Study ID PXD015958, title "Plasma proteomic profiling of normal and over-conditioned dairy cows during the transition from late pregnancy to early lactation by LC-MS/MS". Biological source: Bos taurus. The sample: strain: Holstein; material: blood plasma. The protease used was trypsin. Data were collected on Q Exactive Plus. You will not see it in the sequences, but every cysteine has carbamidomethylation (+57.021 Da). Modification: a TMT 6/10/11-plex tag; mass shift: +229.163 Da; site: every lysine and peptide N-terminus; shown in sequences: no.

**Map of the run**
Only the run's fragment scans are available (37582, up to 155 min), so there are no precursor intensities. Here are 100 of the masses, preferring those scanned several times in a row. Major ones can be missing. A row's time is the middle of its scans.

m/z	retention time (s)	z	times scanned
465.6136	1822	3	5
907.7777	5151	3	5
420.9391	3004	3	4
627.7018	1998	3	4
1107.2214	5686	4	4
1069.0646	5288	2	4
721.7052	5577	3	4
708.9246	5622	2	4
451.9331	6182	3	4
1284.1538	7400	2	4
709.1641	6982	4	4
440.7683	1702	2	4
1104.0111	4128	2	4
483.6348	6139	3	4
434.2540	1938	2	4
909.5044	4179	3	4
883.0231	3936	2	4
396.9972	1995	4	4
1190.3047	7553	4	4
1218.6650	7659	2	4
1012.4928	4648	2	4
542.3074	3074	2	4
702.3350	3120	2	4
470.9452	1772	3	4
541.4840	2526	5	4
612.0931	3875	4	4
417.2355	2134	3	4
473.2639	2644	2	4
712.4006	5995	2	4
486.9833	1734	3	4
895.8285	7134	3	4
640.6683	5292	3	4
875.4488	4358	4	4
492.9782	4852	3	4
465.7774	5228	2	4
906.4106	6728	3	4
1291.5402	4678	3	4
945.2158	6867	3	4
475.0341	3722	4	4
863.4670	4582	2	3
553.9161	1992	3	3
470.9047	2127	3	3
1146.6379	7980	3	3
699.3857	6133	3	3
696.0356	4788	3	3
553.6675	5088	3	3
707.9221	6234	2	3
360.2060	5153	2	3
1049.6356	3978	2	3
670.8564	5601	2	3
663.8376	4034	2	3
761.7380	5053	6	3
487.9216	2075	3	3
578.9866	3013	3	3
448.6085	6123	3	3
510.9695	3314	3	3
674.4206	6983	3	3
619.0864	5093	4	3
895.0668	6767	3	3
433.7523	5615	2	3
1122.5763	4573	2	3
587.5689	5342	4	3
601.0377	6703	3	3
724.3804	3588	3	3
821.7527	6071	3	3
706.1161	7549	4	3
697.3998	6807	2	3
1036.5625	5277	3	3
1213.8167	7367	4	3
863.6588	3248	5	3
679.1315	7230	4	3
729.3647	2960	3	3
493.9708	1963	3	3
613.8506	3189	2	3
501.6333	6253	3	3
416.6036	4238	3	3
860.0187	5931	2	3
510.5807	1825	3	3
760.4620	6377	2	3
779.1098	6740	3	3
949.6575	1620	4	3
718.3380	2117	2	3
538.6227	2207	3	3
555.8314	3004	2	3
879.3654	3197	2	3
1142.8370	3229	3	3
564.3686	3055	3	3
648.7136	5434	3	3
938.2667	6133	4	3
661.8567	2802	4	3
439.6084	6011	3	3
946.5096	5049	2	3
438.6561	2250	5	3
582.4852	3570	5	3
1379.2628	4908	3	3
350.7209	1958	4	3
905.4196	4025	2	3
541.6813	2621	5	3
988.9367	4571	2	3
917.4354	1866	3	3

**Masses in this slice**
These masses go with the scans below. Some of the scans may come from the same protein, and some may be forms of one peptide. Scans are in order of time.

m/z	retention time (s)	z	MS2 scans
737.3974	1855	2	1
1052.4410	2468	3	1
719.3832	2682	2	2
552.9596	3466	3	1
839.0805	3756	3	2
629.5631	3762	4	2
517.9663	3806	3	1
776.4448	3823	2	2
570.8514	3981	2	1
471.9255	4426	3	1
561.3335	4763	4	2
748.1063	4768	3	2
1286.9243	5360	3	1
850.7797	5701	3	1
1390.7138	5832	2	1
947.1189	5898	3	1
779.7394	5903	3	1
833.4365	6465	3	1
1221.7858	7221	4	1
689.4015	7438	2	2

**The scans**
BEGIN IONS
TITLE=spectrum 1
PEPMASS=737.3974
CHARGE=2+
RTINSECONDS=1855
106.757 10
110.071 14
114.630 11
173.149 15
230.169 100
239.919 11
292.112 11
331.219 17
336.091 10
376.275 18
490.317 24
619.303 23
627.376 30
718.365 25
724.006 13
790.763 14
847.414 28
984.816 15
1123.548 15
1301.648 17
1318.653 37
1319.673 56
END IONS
Annotation: 376.275 [y1], 490.317 [y2], 627.376 [y3], 331.219 [b1], 619.303 [b3], 718.365 [b4], 847.414 [b5], 110.071 [H immonium], 230.169 [whole tag]
Suggested sequence: TCQVEHNK
Confidence: confident, 99%
Source protein: Ig mu chain C region (A0A3Q1M032)

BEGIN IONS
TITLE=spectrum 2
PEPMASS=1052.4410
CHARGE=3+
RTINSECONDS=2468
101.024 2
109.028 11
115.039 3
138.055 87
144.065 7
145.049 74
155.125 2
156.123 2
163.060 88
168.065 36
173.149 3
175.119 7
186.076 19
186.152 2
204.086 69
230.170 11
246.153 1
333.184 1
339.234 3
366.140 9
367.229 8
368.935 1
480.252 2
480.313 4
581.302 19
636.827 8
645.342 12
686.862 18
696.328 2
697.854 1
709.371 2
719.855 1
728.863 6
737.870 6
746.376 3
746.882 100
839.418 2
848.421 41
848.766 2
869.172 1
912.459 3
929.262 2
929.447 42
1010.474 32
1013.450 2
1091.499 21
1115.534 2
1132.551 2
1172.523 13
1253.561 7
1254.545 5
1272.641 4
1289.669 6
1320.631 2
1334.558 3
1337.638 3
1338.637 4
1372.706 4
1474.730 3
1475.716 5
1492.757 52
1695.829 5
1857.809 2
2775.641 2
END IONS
Annotation: 175.119 [y1], 246.153 [y2], 333.184 [y3], 480.252 [y4], 581.302 [y5], 696.328 [y6], 367.229 [b1], 480.313 [b2], 709.371 [b4], 339.234 [a1], 138.055 [HexNAc fragment oxonium], 144.065 [HexNAc fragment oxonium], 168.065 [HexNAc-2H2O oxonium], 186.076 [HexNAc-H2O oxonium], 204.086 [HexNAc oxonium], 366.140 [HexHexNAc oxonium], 645.342 [Y0++], 746.882 [Y1++], 848.421 [Y2++], 929.447 [Y3++], 1010.474 [Y4++], 1091.499 [Y5++], 1289.669 [Y0], 1492.757 [Y1], 1695.829 [Y2], 230.170 [whole tag]
Suggested sequence: HLN(+1864.63)DTFSAR at M+1
Confidence: fairly confident, 90%
Source protein: Ig mu chain C region (A0A3Q1M032)

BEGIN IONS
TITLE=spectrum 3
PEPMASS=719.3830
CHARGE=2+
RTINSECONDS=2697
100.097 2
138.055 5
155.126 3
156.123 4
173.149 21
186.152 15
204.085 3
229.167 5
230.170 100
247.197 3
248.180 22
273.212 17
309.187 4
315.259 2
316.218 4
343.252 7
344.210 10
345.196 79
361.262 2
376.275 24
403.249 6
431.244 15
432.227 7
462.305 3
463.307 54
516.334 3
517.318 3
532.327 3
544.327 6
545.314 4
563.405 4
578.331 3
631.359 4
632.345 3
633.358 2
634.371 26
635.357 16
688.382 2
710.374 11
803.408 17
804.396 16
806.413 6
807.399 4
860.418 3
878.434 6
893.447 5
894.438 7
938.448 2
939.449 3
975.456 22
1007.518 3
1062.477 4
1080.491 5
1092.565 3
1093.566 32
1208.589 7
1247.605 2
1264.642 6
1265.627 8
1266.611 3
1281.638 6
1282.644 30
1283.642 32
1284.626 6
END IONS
Annotation: 376.275 [y1], 463.307 [y2], 578.331 [y3], 635.357 [y4], 807.399 [y6], 894.438 [y7], 1007.518 [y8], 344.210 [b1], 431.244 [b2], 544.327 [b3], 631.359 [b4], 688.382 [b5], 803.408 [b6], 860.418 [b7], 975.456 [b8], 1062.477 [b9], 316.218 [a1], 403.249 [a2], 516.334 [a3], 710.374 [precursor-H2O++], 230.170 [whole tag]
Suggested sequence: NSLSGDGN(+0.98)SK
Confidence: confident, 99%
Source protein: Ig mu chain C region (A0A3Q1M032)

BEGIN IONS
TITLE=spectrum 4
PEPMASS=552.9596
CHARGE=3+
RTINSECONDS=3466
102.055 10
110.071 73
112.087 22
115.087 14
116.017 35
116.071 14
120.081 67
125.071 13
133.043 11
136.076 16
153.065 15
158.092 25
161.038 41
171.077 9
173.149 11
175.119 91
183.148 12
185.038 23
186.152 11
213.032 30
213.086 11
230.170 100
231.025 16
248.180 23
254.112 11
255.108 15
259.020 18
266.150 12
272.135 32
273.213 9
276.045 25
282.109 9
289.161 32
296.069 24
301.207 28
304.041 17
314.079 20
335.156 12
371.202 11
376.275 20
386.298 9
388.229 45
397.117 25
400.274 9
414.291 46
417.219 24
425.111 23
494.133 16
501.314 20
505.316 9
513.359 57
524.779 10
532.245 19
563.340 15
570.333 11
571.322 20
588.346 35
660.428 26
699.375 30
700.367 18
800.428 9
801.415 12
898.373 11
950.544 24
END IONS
Annotation: 175.119 [y1], 417.219 [y3], 532.245 [y4], 335.156 [y5++], 898.373 [y7], 301.207 [b1], 414.291 [b2], 513.359 [b3], 660.428 [b4], 158.092 [y1-NH3], 273.213 [a1], 386.298 [a2], 110.071 [H immonium], 112.087 [R-NH3 immonium], 120.081 [F immonium], 230.170 [whole tag]
Suggested sequence: ALVFVDNHDNQR
Confidence: confident, 98%
Source protein: Alpha-amylase (AMY2A, Q3MHH8)

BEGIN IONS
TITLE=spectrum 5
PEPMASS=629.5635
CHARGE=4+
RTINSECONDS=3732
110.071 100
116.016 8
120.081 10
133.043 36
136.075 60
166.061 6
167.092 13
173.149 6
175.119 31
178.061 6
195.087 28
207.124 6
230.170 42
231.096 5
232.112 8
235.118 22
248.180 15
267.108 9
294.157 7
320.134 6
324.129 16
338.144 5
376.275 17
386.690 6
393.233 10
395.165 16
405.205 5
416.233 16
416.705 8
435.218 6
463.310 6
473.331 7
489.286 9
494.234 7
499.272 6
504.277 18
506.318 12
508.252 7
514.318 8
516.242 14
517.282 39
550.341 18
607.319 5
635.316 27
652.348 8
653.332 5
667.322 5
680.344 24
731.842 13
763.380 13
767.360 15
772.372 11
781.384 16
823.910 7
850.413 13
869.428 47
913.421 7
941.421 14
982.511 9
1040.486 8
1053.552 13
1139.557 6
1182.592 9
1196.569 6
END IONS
Annotation: 175.119 [y1], 405.205 [y3], 504.277 [y4], 635.316 [y5], 772.372 [y6], 386.690 [y6++], 869.428 [y7], 435.218 [y7++], 982.511 [y8], 1053.552 [y9], 1182.592 [y10], 416.233 [b2], 517.282 [b3], 680.344 [b4], 781.384 [b5], 941.421 [b6], 1040.486 [b7], 1139.557 [b8], 1196.569 [b9], 667.322 [b10++], 731.842 [b11++], 767.360 [b12++], 823.910 [b13++], 499.272 [b3-H2O], 763.380 [b5-H2O], 489.286 [a3], 652.348 [a4], 913.421 [a6], 167.092 [internal GH-CO], 195.087 [internal GH], 207.124 [internal PH-CO], 231.096 [internal ET], 235.118 [internal PH], 267.108 [internal HE], 294.157 [internal VGH], 320.134 [internal HEA-H2O], 324.129 [internal GHE], 338.144 [internal HEA], 395.165 [internal GHEA], 110.071 [H immonium], 133.043 [C(cam) immonium], 136.075 [Y immonium], 230.170 [whole tag]
Suggested sequence: GETYTCVVGHEALPHMVTER
Confidence: confident, 99%
Source protein: Ig mu chain C region (A0A3Q1M032)

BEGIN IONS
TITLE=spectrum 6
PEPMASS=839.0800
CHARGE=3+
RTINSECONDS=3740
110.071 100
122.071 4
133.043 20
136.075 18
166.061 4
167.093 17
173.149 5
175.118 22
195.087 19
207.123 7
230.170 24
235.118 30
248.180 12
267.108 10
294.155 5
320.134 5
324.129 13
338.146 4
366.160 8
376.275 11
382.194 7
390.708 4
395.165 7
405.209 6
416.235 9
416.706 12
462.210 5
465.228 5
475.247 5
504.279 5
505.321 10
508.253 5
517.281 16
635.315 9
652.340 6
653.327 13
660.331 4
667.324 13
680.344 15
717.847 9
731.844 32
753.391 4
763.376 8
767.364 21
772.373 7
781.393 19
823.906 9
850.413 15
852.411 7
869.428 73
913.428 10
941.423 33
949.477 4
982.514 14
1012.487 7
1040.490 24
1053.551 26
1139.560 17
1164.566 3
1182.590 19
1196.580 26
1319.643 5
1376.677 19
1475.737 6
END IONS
The same neutral mass as scan 5, at another charge and at about the same time. Shared peaks include scan 5's y3, y4, y5, y6, y7, y8, y9 and y10.
Annotation: 175.118 [y1], 405.209 [y3], 504.279 [y4], 635.315 [y5], 772.373 [y6], 869.428 [y7], 982.514 [y8], 1053.551 [y9], 1182.590 [y10], 1319.643 [y11], 660.331 [y11++], 1376.677 [y12], 1475.737 [y13], 416.235 [b2], 517.281 [b3], 680.344 [b4], 781.393 [b5], 941.423 [b6], 1040.490 [b7], 1139.560 [b8], 1196.580 [b9], 667.324 [b10++], 731.844 [b11++], 767.364 [b12++], 823.906 [b13++], 763.376 [b5-H2O], 913.428 [a6], 167.093 [internal GH-CO], 195.087 [internal GH], 207.123 [internal PH-CO], 235.118 [internal PH], 267.108 [internal HE], 294.155 [internal VGH], 320.134 [internal HEA-H2O], 324.129 [internal GHE], 338.146 [internal HEA], 366.160 [internal PHM], 395.165 [internal GHEA], 465.228 [internal PHMV], 110.071 [H immonium], 133.043 [C(cam) immonium], 136.075 [Y immonium], 230.170 [whole tag]
Suggested sequence: GETYTCVVGHEALPHMVTER
Confidence: confident, 99%
Source protein: Ig mu chain C region (A0A3Q1M032)

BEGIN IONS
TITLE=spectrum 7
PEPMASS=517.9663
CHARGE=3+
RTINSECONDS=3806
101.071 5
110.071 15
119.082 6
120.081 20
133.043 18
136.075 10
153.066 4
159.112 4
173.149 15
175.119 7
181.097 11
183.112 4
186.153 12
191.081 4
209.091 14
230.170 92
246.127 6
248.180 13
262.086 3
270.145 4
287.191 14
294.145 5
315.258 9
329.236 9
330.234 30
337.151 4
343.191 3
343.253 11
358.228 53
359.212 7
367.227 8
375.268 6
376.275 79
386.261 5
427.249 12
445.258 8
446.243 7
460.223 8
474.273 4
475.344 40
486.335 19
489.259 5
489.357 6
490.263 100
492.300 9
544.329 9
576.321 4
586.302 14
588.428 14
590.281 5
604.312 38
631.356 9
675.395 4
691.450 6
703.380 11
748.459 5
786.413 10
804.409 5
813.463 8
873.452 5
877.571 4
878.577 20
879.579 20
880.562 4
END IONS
Annotation: 376.275 [y1], 475.344 [y2], 588.428 [y3], 748.459 [y4], 359.212 [b1], 446.243 [b2], 604.312 [b4], 703.380 [b5], 586.302 [b4-H2O], 786.413 [b6-H2O], 576.321 [a4], 133.043 [C(cam) immonium], 230.170 [whole tag]
Suggested sequence: ESASVTCLVK
Confidence: confident, 99%
Source protein: Ig mu chain C region (A0A3Q1M032)

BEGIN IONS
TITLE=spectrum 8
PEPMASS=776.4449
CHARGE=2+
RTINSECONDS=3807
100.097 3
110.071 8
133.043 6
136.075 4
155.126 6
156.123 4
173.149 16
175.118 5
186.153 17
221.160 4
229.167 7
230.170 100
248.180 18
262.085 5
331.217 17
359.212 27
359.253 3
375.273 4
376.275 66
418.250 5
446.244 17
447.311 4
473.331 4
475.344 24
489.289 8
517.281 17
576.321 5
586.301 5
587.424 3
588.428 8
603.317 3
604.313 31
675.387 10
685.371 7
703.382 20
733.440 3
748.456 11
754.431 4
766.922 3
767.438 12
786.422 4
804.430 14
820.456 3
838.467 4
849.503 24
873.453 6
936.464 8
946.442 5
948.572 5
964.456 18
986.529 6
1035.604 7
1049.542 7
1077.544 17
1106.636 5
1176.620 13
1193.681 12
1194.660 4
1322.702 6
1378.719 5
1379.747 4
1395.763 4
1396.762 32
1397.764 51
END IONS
The same neutral mass as scan 7, at another charge and at about the same time. The peaks in common include that scan's b1, b2, b4, b5, y1, y2, y3 and y4.
Annotation: 376.275 [y1], 475.344 [y2], 588.428 [y3], 748.456 [y4], 849.503 [y5], 948.572 [y6], 1035.604 [y7], 1106.636 [y8], 1193.681 [y9], 359.212 [b1], 446.244 [b2], 517.281 [b3], 604.313 [b4], 703.382 [b5], 804.430 [b6], 964.456 [b7], 1077.544 [b8], 1176.620 [b9], 359.253 [y1-NH3], 586.301 [b4-H2O], 685.371 [b5-H2O], 786.422 [b6-H2O], 946.442 [b7-H2O], 331.217 [a1], 418.250 [a2], 489.289 [a3], 576.321 [a4], 675.387 [a5], 936.464 [a7], 1049.542 [a8], 767.438 [precursor-H2O++], 262.085 [internal TC], 133.043 [C(cam) immonium], 230.170 [whole tag]
Suggested sequence: ESASVTCLVK
Confidence: confident, 99%
Source protein: Ig mu chain C region (A0A3Q1M032)

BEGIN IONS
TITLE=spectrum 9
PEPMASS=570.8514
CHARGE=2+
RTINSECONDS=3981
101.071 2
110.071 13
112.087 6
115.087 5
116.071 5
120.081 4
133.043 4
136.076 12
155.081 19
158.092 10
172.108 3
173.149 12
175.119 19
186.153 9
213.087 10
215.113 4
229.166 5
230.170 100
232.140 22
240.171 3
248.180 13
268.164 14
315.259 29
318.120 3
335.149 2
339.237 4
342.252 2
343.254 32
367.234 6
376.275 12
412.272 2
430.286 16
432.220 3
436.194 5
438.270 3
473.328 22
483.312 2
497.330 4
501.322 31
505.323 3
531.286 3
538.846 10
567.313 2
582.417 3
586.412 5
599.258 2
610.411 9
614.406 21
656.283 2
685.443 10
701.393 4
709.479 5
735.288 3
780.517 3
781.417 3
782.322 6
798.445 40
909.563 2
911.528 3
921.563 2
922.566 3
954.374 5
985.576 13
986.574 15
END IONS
Annotation: 175.119 [y1], 232.140 [y2], 432.220 [y4], 531.286 [y5], 701.393 [y7], 798.445 [y8], 343.254 [b1], 497.330 [b3], 610.411 [b4], 709.479 [b5], 780.517 [b6], 909.563 [b7], 158.092 [y1-NH3], 215.113 [y2-NH3], 781.417 [y8-NH3], 315.259 [a1], 582.417 [a4], 268.164 [internal PGI], 367.234 [internal PGIV], 438.270 [internal PGIVA], 567.313 [internal PGIVAE], 112.087 [R-NH3 immonium], 230.170 [whole tag]
Suggested sequence: LPGIVAEGR
Confidence: confident, 99%
Source protein: Antithrombin-III (SERPINC1, P41361)

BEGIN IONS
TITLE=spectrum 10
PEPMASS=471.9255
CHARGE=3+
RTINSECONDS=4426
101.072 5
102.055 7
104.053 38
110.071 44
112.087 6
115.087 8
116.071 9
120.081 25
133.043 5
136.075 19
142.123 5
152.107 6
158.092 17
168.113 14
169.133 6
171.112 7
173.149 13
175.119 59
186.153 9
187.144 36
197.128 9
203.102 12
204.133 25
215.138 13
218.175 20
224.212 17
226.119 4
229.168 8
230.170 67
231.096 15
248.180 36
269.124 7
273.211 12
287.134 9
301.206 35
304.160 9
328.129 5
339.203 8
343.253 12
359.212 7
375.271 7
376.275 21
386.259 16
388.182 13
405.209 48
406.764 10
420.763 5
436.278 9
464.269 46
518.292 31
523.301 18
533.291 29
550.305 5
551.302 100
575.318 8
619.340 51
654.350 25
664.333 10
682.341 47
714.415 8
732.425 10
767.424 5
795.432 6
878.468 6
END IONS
Annotation: 175.119 [y1], 304.160 [y2], 405.209 [y3], 518.292 [y4], 619.340 [y5], 732.425 [y6], 301.206 [b1], 464.269 [b2], 551.302 [b3], 682.341 [b4], 795.432 [b5], 158.092 [y1-NH3], 287.134 [y2-NH3], 388.182 [y3-NH3], 714.415 [y6-H2O], 533.291 [b3-H2O], 664.333 [b4-H2O], 878.468 [b6-H2O], 273.211 [a1], 436.278 [a2], 523.301 [a3], 654.350 [a4], 187.144 [internal LT-CO], 197.128 [internal LT-H2O], 203.102 [internal TE-CO], 215.138 [internal LT], 231.096 [internal TE], 102.055 [E immonium], 104.053 [M immonium], 112.087 [R-NH3 immonium], 136.075 [Y immonium], 230.170 [whole tag]
Suggested sequence: AYSMLTITER
Confidence: confident, 99%
Source protein: Ig mu chain C region (A0A3Q1M032)

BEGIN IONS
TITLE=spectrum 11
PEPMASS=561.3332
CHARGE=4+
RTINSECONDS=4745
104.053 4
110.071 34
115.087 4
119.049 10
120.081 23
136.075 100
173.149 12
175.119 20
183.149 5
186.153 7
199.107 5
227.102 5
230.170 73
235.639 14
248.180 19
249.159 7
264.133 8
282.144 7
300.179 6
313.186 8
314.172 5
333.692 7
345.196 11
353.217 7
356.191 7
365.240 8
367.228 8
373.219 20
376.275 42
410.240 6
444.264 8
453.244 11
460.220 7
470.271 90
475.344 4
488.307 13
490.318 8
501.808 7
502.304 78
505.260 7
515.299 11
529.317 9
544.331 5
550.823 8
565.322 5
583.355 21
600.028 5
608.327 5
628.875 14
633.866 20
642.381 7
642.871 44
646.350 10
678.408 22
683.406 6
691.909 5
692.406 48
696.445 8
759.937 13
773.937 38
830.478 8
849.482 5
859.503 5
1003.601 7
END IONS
Annotation: 175.119 [y1], 373.219 [y3], 470.271 [y4], 235.639 [y4++], 583.355 [y5], 696.445 [y6], 859.503 [y7], 345.196 [b1], 444.264 [b2], 515.299 [b3], 1003.601 [b5], 502.304 [b5++], 642.871 [b8++], 692.406 [b9++], 773.937 [b10++], 830.478 [b11++], 356.191 [y3-NH3], 453.244 [y4-NH3], 633.866 [b8-H2O++], 683.406 [b9-H2O++], 199.107 [internal PT], 264.133 [internal PPS-H2O], 282.144 [internal PPS], 104.053 [M immonium], 136.075 [Y immonium], 230.170 [whole tag]
Suggested sequence: DVAMKPPSVYLLPPTR
Confidence: confident, 99%
Source protein: Ig mu chain C region (A0A3Q1M032)

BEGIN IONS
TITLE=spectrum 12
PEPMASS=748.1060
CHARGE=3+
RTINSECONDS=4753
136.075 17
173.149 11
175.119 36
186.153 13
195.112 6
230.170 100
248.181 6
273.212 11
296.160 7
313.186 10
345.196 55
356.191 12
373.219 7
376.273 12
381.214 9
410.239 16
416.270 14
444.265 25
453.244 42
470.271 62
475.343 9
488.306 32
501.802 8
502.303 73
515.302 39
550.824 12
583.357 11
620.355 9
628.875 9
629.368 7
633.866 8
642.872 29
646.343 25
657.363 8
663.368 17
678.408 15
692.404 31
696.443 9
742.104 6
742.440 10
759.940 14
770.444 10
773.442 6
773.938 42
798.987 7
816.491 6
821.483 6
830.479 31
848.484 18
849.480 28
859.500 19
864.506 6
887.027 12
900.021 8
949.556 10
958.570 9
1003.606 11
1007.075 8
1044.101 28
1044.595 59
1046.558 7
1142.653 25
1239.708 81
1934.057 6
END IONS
The same neutral mass as scan 11, in a different charge state and at about the same time. Recurring here: scan 11's b10++, b11++, y1, y3, y4, y5, y6 and y7.
Annotation: 175.119 [y1], 373.219 [y3], 470.271 [y4], 583.357 [y5], 696.443 [y6], 859.500 [y7], 958.570 [y8], 1142.653 [y10], 1239.708 [y11], 620.355 [y11++], 798.987 [y12++], 864.506 [y13++], 900.021 [y14++], 949.556 [y15++], 345.196 [b1], 444.265 [b2], 515.302 [b3], 646.343 [b4], 1003.606 [b5], 502.303 [b5++], 550.824 [b6++], 642.872 [b8++], 692.404 [b9++], 773.938 [b10++], 830.479 [b11++], 887.027 [b12++], 356.191 [y3-NH3], 453.244 [y4-NH3], 633.866 [b8-H2O++], 416.270 [a2], 742.104 [precursor-H2O+++], 195.112 [internal PP], 296.160 [internal PPT], 381.214 [internal PPSV], 657.363 [internal PPSVYL], 136.075 [Y immonium], 230.170 [whole tag], 742.440 [precursor-H2O+++ isotope]
Suggested sequence: DVAMKPPSVYLLPPTR
Confidence: confident, 99%
Source protein: Ig mu chain C region (A0A3Q1M032)

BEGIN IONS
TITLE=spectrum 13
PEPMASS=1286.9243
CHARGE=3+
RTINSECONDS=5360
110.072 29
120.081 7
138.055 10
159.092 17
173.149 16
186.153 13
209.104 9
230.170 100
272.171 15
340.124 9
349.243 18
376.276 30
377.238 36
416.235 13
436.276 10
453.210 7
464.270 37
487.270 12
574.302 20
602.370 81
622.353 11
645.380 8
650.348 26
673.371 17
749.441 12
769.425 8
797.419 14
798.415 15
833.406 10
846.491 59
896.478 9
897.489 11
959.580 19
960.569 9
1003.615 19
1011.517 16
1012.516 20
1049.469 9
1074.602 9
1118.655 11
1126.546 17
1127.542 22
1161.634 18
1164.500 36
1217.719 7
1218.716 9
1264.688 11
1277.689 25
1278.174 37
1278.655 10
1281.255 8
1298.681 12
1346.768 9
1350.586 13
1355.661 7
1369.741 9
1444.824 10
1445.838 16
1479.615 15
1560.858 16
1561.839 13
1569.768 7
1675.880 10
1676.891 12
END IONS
Annotation: 376.276 [y1], 602.370 [y3], 749.441 [y4], 846.491 [y5], 959.580 [y6], 1074.602 [y7], 1161.634 [y8], 1298.681 [y9], 1369.741 [y10], 416.235 [b2], 487.270 [b3], 574.302 [b4], 673.371 [b5], 833.406 [b6], 1049.469 [b8], 1164.500 [b9], 1350.586 [b10], 1479.615 [b11], 645.380 [a5], 1281.255 [precursor-NH3+++], 340.124 [internal HSD], 453.210 [internal HSDL], 110.072 [H immonium], 120.081 [F immonium], 159.092 [W immonium], 230.170 [whole tag]
Suggested sequence: GEASVCSEDWESGEEFTCTVAHSDLPFPEK
Confidence: confident, 99%
Source protein: Ig mu chain C region (A0A3Q1M032)
Probable co-eluting peptide: FSWFVDDVEVNTATTKPR, charge 2, m/z 1285.69; its peaks: 272.171 [y2], 464.270 [b2], 650.348 [b3], 797.419 [b4], 1003.615 [y7], 1011.517 [b6], 1126.546 [b7], 1444.824 [y11]

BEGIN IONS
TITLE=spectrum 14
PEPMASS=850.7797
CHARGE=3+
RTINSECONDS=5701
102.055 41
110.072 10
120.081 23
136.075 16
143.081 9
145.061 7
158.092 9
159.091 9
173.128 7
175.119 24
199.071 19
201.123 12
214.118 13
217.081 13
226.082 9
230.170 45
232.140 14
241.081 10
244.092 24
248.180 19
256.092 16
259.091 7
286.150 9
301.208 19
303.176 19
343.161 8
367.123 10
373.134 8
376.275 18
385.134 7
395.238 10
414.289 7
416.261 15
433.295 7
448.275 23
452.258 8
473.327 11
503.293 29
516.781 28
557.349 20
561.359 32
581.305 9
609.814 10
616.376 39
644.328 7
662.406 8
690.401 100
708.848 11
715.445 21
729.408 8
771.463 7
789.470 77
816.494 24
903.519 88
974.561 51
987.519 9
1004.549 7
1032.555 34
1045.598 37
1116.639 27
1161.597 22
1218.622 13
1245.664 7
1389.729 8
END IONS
Annotation: 175.119 [y1], 232.140 [y2], 303.176 [y3], 416.261 [y4], 503.293 [y5], 616.376 [y6], 715.445 [y7], 816.494 [y8], 974.561 [y10], 1045.598 [y11], 1116.639 [y12], 1389.729 [y15], 301.208 [b1], 448.275 [b2], 561.359 [b3], 690.401 [b4], 789.470 [b5], 903.519 [b6], 1032.555 [b7], 1161.597 [b8], 1218.622 [b9], 158.092 [y1-NH3], 286.150 [y3-NH3], 771.463 [b5-H2O], 662.406 [a4], 143.081 [internal AA], 145.061 [internal GS], 173.128 [internal TV-CO], 199.071 [internal SE-H2O], 201.123 [internal TV], 214.118 [internal VN], 217.081 [internal SE], 226.082 [internal NE-H2O], 241.081 [internal EE-H2O], 244.092 [internal NE], 259.091 [internal EE], 343.161 [internal EVN], 373.134 [internal NEE], 102.055 [E immonium], 120.081 [F immonium], 230.170 [whole tag]
Suggested sequence: AFLEVNEEGSEAAASTVISIAGR
Confidence: confident, 99%
Source protein: Antithrombin-III (SERPINC1, P41361)

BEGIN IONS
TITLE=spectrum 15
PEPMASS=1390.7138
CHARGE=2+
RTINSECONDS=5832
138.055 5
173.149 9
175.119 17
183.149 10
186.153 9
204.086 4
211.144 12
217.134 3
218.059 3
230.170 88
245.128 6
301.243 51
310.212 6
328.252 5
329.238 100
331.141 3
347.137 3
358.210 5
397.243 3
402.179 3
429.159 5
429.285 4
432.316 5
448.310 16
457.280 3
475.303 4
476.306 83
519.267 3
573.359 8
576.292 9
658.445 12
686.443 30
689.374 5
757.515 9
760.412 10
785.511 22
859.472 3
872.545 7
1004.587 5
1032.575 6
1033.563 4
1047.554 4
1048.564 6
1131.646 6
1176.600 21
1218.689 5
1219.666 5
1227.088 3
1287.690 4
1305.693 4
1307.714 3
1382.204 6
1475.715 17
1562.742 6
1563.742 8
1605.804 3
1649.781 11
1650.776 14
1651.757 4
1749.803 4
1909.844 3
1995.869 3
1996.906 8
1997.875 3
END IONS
Annotation: 175.119 [y1], 519.267 [y4], 576.292 [y5], 689.374 [y6], 760.412 [y7], 859.472 [y8], 1047.554 [y10], 1176.600 [y11], 1475.715 [y14], 1562.742 [y15], 1649.781 [y16], 329.238 [b1], 476.306 [b2], 573.359 [b3], 686.443 [b4], 785.511 [b5], 872.545 [b6], 1032.575 [b7], 1131.646 [b8], 1305.693 [b10], 1287.690 [b10-H2O], 301.243 [a1], 448.310 [a2], 658.445 [a4], 757.515 [a5], 1382.204 [precursor-NH3++], 183.149 [internal PL-CO], 211.144 [internal PL], 217.134 [internal FP-CO], 218.059 [internal GC], 245.128 [internal FP], 310.212 [internal PLV], 331.141 [internal LGC], 347.137 [internal VSC], 358.210 [internal FPL], 397.243 [internal PLVS], 402.179 [internal ALGC], 429.159 [internal PSDE], 457.280 [internal FPLV], 230.170 [whole tag], 1563.742 [y15 isotope], 1650.776 [y16 isotope]
Suggested sequence: VFPLVSCVSSPSDESTVALGCLAR
Confidence: confident, 99%
Source protein: Ig mu chain C region (A0A3Q1M032)

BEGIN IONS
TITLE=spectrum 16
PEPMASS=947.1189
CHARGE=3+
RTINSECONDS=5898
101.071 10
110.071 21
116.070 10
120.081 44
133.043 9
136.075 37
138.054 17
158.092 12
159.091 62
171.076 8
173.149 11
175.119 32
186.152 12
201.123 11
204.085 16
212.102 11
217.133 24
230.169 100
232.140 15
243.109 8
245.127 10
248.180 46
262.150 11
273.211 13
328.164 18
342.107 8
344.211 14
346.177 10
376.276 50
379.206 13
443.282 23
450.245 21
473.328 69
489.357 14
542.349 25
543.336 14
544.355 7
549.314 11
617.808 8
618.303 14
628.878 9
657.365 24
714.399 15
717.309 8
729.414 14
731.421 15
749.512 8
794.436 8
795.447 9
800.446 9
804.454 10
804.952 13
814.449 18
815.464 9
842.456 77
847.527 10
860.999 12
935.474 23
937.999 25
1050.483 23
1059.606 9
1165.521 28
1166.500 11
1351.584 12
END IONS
Annotation: 175.119 [y1], 232.140 [y2], 379.206 [y3], 450.245 [y4], 549.314 [y5], 935.474 [y9], 1050.483 [y10], 1165.521 [y11], 1351.584 [y12], 344.211 [b1], 443.282 [b2], 542.349 [b3], 714.399 [b5], 842.456 [b6], 158.092 [y1-NH3], 328.164 [internal PFT-H2O], 346.177 [internal PFT], 101.071 [Q immonium], 120.081 [F immonium], 159.091 [W immonium], 230.169 [whole tag]
Suggested sequence: NVVDGQPFTNWWDN(+0.98)GSNQVAFGR at M+1
Confidence: fairly confident, 90%
Source protein: Alpha-amylase (AMY2A, Q3MHH8)

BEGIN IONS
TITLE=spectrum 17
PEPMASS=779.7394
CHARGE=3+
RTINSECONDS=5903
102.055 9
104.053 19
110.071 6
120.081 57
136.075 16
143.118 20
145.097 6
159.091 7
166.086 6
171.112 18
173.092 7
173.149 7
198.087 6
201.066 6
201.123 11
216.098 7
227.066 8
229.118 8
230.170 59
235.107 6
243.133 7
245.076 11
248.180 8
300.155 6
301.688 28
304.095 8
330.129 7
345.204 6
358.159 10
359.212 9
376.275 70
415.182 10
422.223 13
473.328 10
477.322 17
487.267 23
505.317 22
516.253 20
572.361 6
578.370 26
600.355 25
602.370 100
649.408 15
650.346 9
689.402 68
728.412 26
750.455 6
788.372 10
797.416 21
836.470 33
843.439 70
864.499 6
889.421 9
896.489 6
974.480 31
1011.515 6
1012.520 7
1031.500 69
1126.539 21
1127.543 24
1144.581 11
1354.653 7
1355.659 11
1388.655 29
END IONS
Annotation: 376.275 [y1], 505.317 [y2], 602.370 [y3], 301.688 [y3++], 689.402 [y4], 345.204 [y4++], 836.470 [y5], 359.212 [b1], 487.267 [b2], 600.355 [b3], 728.412 [b4], 843.439 [b5], 974.480 [b6], 1031.500 [b7], 1144.581 [b8], 1388.655 [b10], 572.361 [a3], 143.118 [internal GL-CO], 171.112 [internal GL], 201.123 [internal DL-CO], 227.066 [internal ED-H2O], 229.118 [internal DL], 235.107 [internal FS], 243.133 [internal LE], 245.076 [internal ED], 300.155 [internal GLE], 304.095 [internal DMG], 358.159 [internal LED], 415.182 [internal GLED], 102.055 [E immonium], 104.053 [M immonium], 120.081 [F immonium], 230.170 [whole tag]
Suggested sequence: EQLQDMGLEDLFSPEK
Confidence: confident, 99%
Source protein: Antithrombin-III (SERPINC1, P41361)

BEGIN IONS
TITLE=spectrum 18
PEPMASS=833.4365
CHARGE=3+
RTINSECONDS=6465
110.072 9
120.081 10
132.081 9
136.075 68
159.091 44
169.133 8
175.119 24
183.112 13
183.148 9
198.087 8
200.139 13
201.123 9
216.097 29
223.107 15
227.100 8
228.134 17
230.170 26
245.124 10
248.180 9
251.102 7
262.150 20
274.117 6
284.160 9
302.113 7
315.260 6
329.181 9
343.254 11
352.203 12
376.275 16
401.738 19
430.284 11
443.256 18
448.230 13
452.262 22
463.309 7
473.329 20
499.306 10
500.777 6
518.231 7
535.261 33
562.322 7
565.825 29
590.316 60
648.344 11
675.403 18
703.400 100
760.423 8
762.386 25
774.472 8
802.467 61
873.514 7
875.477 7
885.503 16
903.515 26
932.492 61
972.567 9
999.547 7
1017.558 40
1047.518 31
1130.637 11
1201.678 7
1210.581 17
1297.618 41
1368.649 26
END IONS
Annotation: 175.119 [y1], 262.150 [y2], 448.230 [y3], 535.261 [y4], 648.344 [y5], 762.386 [y6], 875.477 [y7], 932.492 [y8], 1047.518 [y9], 1210.581 [y10], 1297.618 [y11], 1368.649 [y12], 343.254 [b1], 430.284 [b2], 590.316 [b3], 703.400 [b4], 802.467 [b5], 903.515 [b6], 1017.558 [b7], 1130.637 [b8], 1201.678 [b9], 245.124 [y2-NH3], 518.231 [y4-NH3], 885.503 [b6-H2O], 999.547 [b7-H2O], 315.260 [a1], 562.322 [a3], 675.403 [a4], 774.472 [a5], 183.112 [internal VT-H2O], 198.087 [internal TN-H2O], 200.139 [internal NL-CO], 201.123 [internal VT], 216.097 [internal TN], 223.107 [internal SY-CO], 228.134 [internal NL], 251.102 [internal SY], 274.117 [internal SW], 329.181 [internal TNL], 136.075 [Y immonium], 159.091 [W immonium], 230.170 [whole tag]
Suggested sequence: LSCLVTNLASYDGLNISWSR
Confidence: confident, 99%
Source protein: Ig mu chain C region (A0A3Q1M032)

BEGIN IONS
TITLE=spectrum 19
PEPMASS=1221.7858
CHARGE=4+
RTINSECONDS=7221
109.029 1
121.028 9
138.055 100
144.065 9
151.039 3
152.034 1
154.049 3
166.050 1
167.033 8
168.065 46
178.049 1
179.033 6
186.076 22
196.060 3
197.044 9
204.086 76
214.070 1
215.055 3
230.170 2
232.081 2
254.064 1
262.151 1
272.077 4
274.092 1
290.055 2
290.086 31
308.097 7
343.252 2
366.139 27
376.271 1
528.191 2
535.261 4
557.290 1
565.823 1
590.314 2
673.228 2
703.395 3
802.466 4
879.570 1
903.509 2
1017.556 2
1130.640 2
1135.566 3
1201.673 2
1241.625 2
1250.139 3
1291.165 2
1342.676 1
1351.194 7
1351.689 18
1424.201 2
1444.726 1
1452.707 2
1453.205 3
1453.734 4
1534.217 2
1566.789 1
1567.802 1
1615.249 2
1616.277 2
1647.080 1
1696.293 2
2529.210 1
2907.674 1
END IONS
Annotation: 262.151 [y2], 535.261 [y4], 343.252 [b1], 590.314 [b3], 703.395 [b4], 802.466 [b5], 903.509 [b6], 1017.556 [b7], 1130.640 [b8], 1201.673 [b9], 1566.789 [b12], 138.055 [HexNAc fragment oxonium], 144.065 [HexNAc fragment oxonium], 168.065 [HexNAc-2H2O oxonium], 186.076 [HexNAc-H2O oxonium], 204.086 [HexNAc oxonium], 366.139 [HexHexNAc oxonium], 528.191 [Hex2HexNAc oxonium], 1351.194 [Y1++], 1424.201 [Y1+Fuc++], 1452.707 [Y2++], 230.170 [whole tag], 1351.689 [Y1++ isotope], 1453.205 [Y2++ isotope], 1567.802 [b12 isotope]
Suggested sequence: LSCLVTNLASYDGLNISWSR with an N-glycan of about 2385 Da, composition not settled, taking the precursor as the M+1 isotope peak
Confidence: fairly confident, 90%
Source protein: Ig mu chain C region (A0A3Q1M032)

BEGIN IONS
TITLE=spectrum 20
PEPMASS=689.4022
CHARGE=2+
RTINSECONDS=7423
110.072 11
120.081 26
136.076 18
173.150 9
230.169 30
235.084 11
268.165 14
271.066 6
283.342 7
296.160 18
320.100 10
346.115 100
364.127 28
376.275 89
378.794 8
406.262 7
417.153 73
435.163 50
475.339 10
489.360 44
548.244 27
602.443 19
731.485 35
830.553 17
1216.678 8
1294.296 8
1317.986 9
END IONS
Annotation: none made
Suggested sequence: none found

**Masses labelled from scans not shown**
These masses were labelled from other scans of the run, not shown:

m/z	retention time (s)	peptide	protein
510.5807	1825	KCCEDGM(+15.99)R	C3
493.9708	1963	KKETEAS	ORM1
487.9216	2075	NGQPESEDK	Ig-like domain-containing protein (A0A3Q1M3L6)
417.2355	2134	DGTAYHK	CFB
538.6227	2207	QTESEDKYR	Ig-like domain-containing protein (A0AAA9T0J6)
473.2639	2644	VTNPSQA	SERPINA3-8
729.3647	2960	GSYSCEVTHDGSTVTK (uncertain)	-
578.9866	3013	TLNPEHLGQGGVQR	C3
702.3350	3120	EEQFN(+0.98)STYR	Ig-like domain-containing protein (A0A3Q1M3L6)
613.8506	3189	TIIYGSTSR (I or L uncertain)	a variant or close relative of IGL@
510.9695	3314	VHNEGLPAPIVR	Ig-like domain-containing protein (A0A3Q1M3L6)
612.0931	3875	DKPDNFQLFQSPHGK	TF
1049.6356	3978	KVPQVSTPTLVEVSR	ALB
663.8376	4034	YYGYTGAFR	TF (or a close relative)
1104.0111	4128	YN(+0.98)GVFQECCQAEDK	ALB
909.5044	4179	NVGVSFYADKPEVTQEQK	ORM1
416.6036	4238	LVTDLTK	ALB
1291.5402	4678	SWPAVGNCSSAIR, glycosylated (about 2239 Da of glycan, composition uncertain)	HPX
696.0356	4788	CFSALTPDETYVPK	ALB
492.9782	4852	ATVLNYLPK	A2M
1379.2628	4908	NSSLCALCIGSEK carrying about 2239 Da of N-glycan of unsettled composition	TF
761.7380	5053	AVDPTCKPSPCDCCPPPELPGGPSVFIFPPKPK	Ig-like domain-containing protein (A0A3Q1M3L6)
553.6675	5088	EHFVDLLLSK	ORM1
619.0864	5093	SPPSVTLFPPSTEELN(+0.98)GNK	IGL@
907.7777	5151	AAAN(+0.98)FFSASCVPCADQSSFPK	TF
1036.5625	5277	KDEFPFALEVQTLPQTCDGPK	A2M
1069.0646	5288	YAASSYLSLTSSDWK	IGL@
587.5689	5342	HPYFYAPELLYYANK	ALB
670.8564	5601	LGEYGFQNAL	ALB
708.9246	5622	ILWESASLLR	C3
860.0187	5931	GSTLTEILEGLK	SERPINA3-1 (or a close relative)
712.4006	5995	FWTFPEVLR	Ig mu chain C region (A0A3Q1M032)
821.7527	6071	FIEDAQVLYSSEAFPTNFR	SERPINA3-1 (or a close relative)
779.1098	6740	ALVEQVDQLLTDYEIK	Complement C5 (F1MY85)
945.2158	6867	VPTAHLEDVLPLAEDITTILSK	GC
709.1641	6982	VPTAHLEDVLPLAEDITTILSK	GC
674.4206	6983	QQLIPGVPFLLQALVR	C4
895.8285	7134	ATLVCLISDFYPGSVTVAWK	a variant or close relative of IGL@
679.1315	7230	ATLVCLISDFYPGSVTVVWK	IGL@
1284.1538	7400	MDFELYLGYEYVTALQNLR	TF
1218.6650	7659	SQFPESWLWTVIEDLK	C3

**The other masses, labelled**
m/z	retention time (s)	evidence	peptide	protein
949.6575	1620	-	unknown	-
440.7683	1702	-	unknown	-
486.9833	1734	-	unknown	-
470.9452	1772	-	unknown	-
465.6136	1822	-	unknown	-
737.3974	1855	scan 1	TCQVEHNK	Ig mu chain C region (A0A3Q1M032)
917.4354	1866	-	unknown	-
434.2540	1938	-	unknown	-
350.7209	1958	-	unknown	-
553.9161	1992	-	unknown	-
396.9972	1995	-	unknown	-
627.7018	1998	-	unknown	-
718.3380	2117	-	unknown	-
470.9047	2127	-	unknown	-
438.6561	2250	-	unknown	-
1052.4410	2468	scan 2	HLN(+1864.63)DTFSAR at M+1	Ig mu chain C region (A0A3Q1M032)
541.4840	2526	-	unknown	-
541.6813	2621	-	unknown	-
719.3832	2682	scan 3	NSLSGDGN(+0.98)SK	Ig mu chain C region (A0A3Q1M032)
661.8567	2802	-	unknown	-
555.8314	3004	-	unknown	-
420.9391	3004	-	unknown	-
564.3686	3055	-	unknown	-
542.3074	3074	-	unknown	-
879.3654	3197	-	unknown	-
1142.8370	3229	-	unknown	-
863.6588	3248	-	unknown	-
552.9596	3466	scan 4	ALVFVDNHDNQR	AMY2A
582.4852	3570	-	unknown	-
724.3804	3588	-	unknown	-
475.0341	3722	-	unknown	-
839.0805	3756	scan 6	GETYTCVVGHEALPHMVTER	Ig mu chain C region (A0A3Q1M032)
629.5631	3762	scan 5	GETYTCVVGHEALPHMVTER	Ig mu chain C region (A0A3Q1M032)
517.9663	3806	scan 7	ESASVTCLVK	Ig mu chain C region (A0A3Q1M032)
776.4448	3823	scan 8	ESASVTCLVK	Ig mu chain C region (A0A3Q1M032)
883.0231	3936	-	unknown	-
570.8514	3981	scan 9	LPGIVAEGR	SERPINC1
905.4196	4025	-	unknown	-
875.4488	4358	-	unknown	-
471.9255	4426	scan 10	AYSMLTITER	Ig mu chain C region (A0A3Q1M032)
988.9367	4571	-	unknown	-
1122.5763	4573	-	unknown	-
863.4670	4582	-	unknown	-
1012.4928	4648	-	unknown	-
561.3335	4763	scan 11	DVAMKPPSVYLLPPTR	Ig mu chain C region (A0A3Q1M032)
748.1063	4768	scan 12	DVAMKPPSVYLLPPTR	Ig mu chain C region (A0A3Q1M032)
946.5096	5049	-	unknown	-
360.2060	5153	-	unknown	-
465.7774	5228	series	likely an ethoxylated polymer, in a series 44.026 Da apart in neutral mass	-
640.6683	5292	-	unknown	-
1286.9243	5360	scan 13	GEASVCSEDWESGEEFTCTVAHSDLPFPEK	Ig mu chain C region (A0A3Q1M032)
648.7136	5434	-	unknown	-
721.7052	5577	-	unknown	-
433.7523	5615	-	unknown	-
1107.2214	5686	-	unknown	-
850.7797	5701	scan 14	AFLEVNEEGSEAAASTVISIAGR	SERPINC1
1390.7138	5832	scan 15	VFPLVSCVSSPSDESTVALGCLAR	Ig mu chain C region (A0A3Q1M032)
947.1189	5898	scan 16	NVVDGQPFTNWWDN(+0.98)GSNQVAFGR at M+1	AMY2A
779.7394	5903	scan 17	EQLQDMGLEDLFSPEK	SERPINC1
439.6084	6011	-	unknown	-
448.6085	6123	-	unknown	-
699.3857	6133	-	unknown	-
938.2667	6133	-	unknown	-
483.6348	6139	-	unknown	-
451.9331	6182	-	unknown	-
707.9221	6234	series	likely an ethoxylated polymer, in a series 44.026 Da apart in neutral mass	-
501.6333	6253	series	likely an ethoxylated polymer, in a series 44.026 Da apart in neutral mass	-
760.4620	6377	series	likely an ethoxylated polymer, in a series 44.026 Da apart in neutral mass	-
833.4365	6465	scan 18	LSCLVTNLASYDGLNISWSR	Ig mu chain C region (A0A3Q1M032)
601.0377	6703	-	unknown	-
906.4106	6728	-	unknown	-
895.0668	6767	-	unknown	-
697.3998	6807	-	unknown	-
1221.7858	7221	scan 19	LSCLVTNLASYDGLNISWSR carrying about 2385 Da of N-glycan of unsettled composition, taking the precursor as the M+1 isotope peak	Ig mu chain C region (A0A3Q1M032)
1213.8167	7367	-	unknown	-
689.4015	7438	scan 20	unknown	-
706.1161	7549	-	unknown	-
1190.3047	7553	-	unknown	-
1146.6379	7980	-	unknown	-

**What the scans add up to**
- Scans 1, 2, 3, 5, 6, 7, 8, 10, 11, 12, 13, 15, 18 and 19: 10 peptides of Ig mu chain C region (A0A3Q1M032). These scans cover residues 53-76, 173-182, 229-238, 247-254, 293-312, 327-365, 373-388, 395-404 and 458-477 of its 503 residues.
- Scans 4 and 16: 2 peptides of Alpha-amylase (AMY2A, Q3MHH8). These scans cover residues 307-318 and 414-436 of its 511 residues.
- Scans 9, 14 and 17: 3 peptides of Antithrombin-III (SERPINC1, P41361). These scans cover residues 366-381, 384-392 and 404-426 of its 465 residues.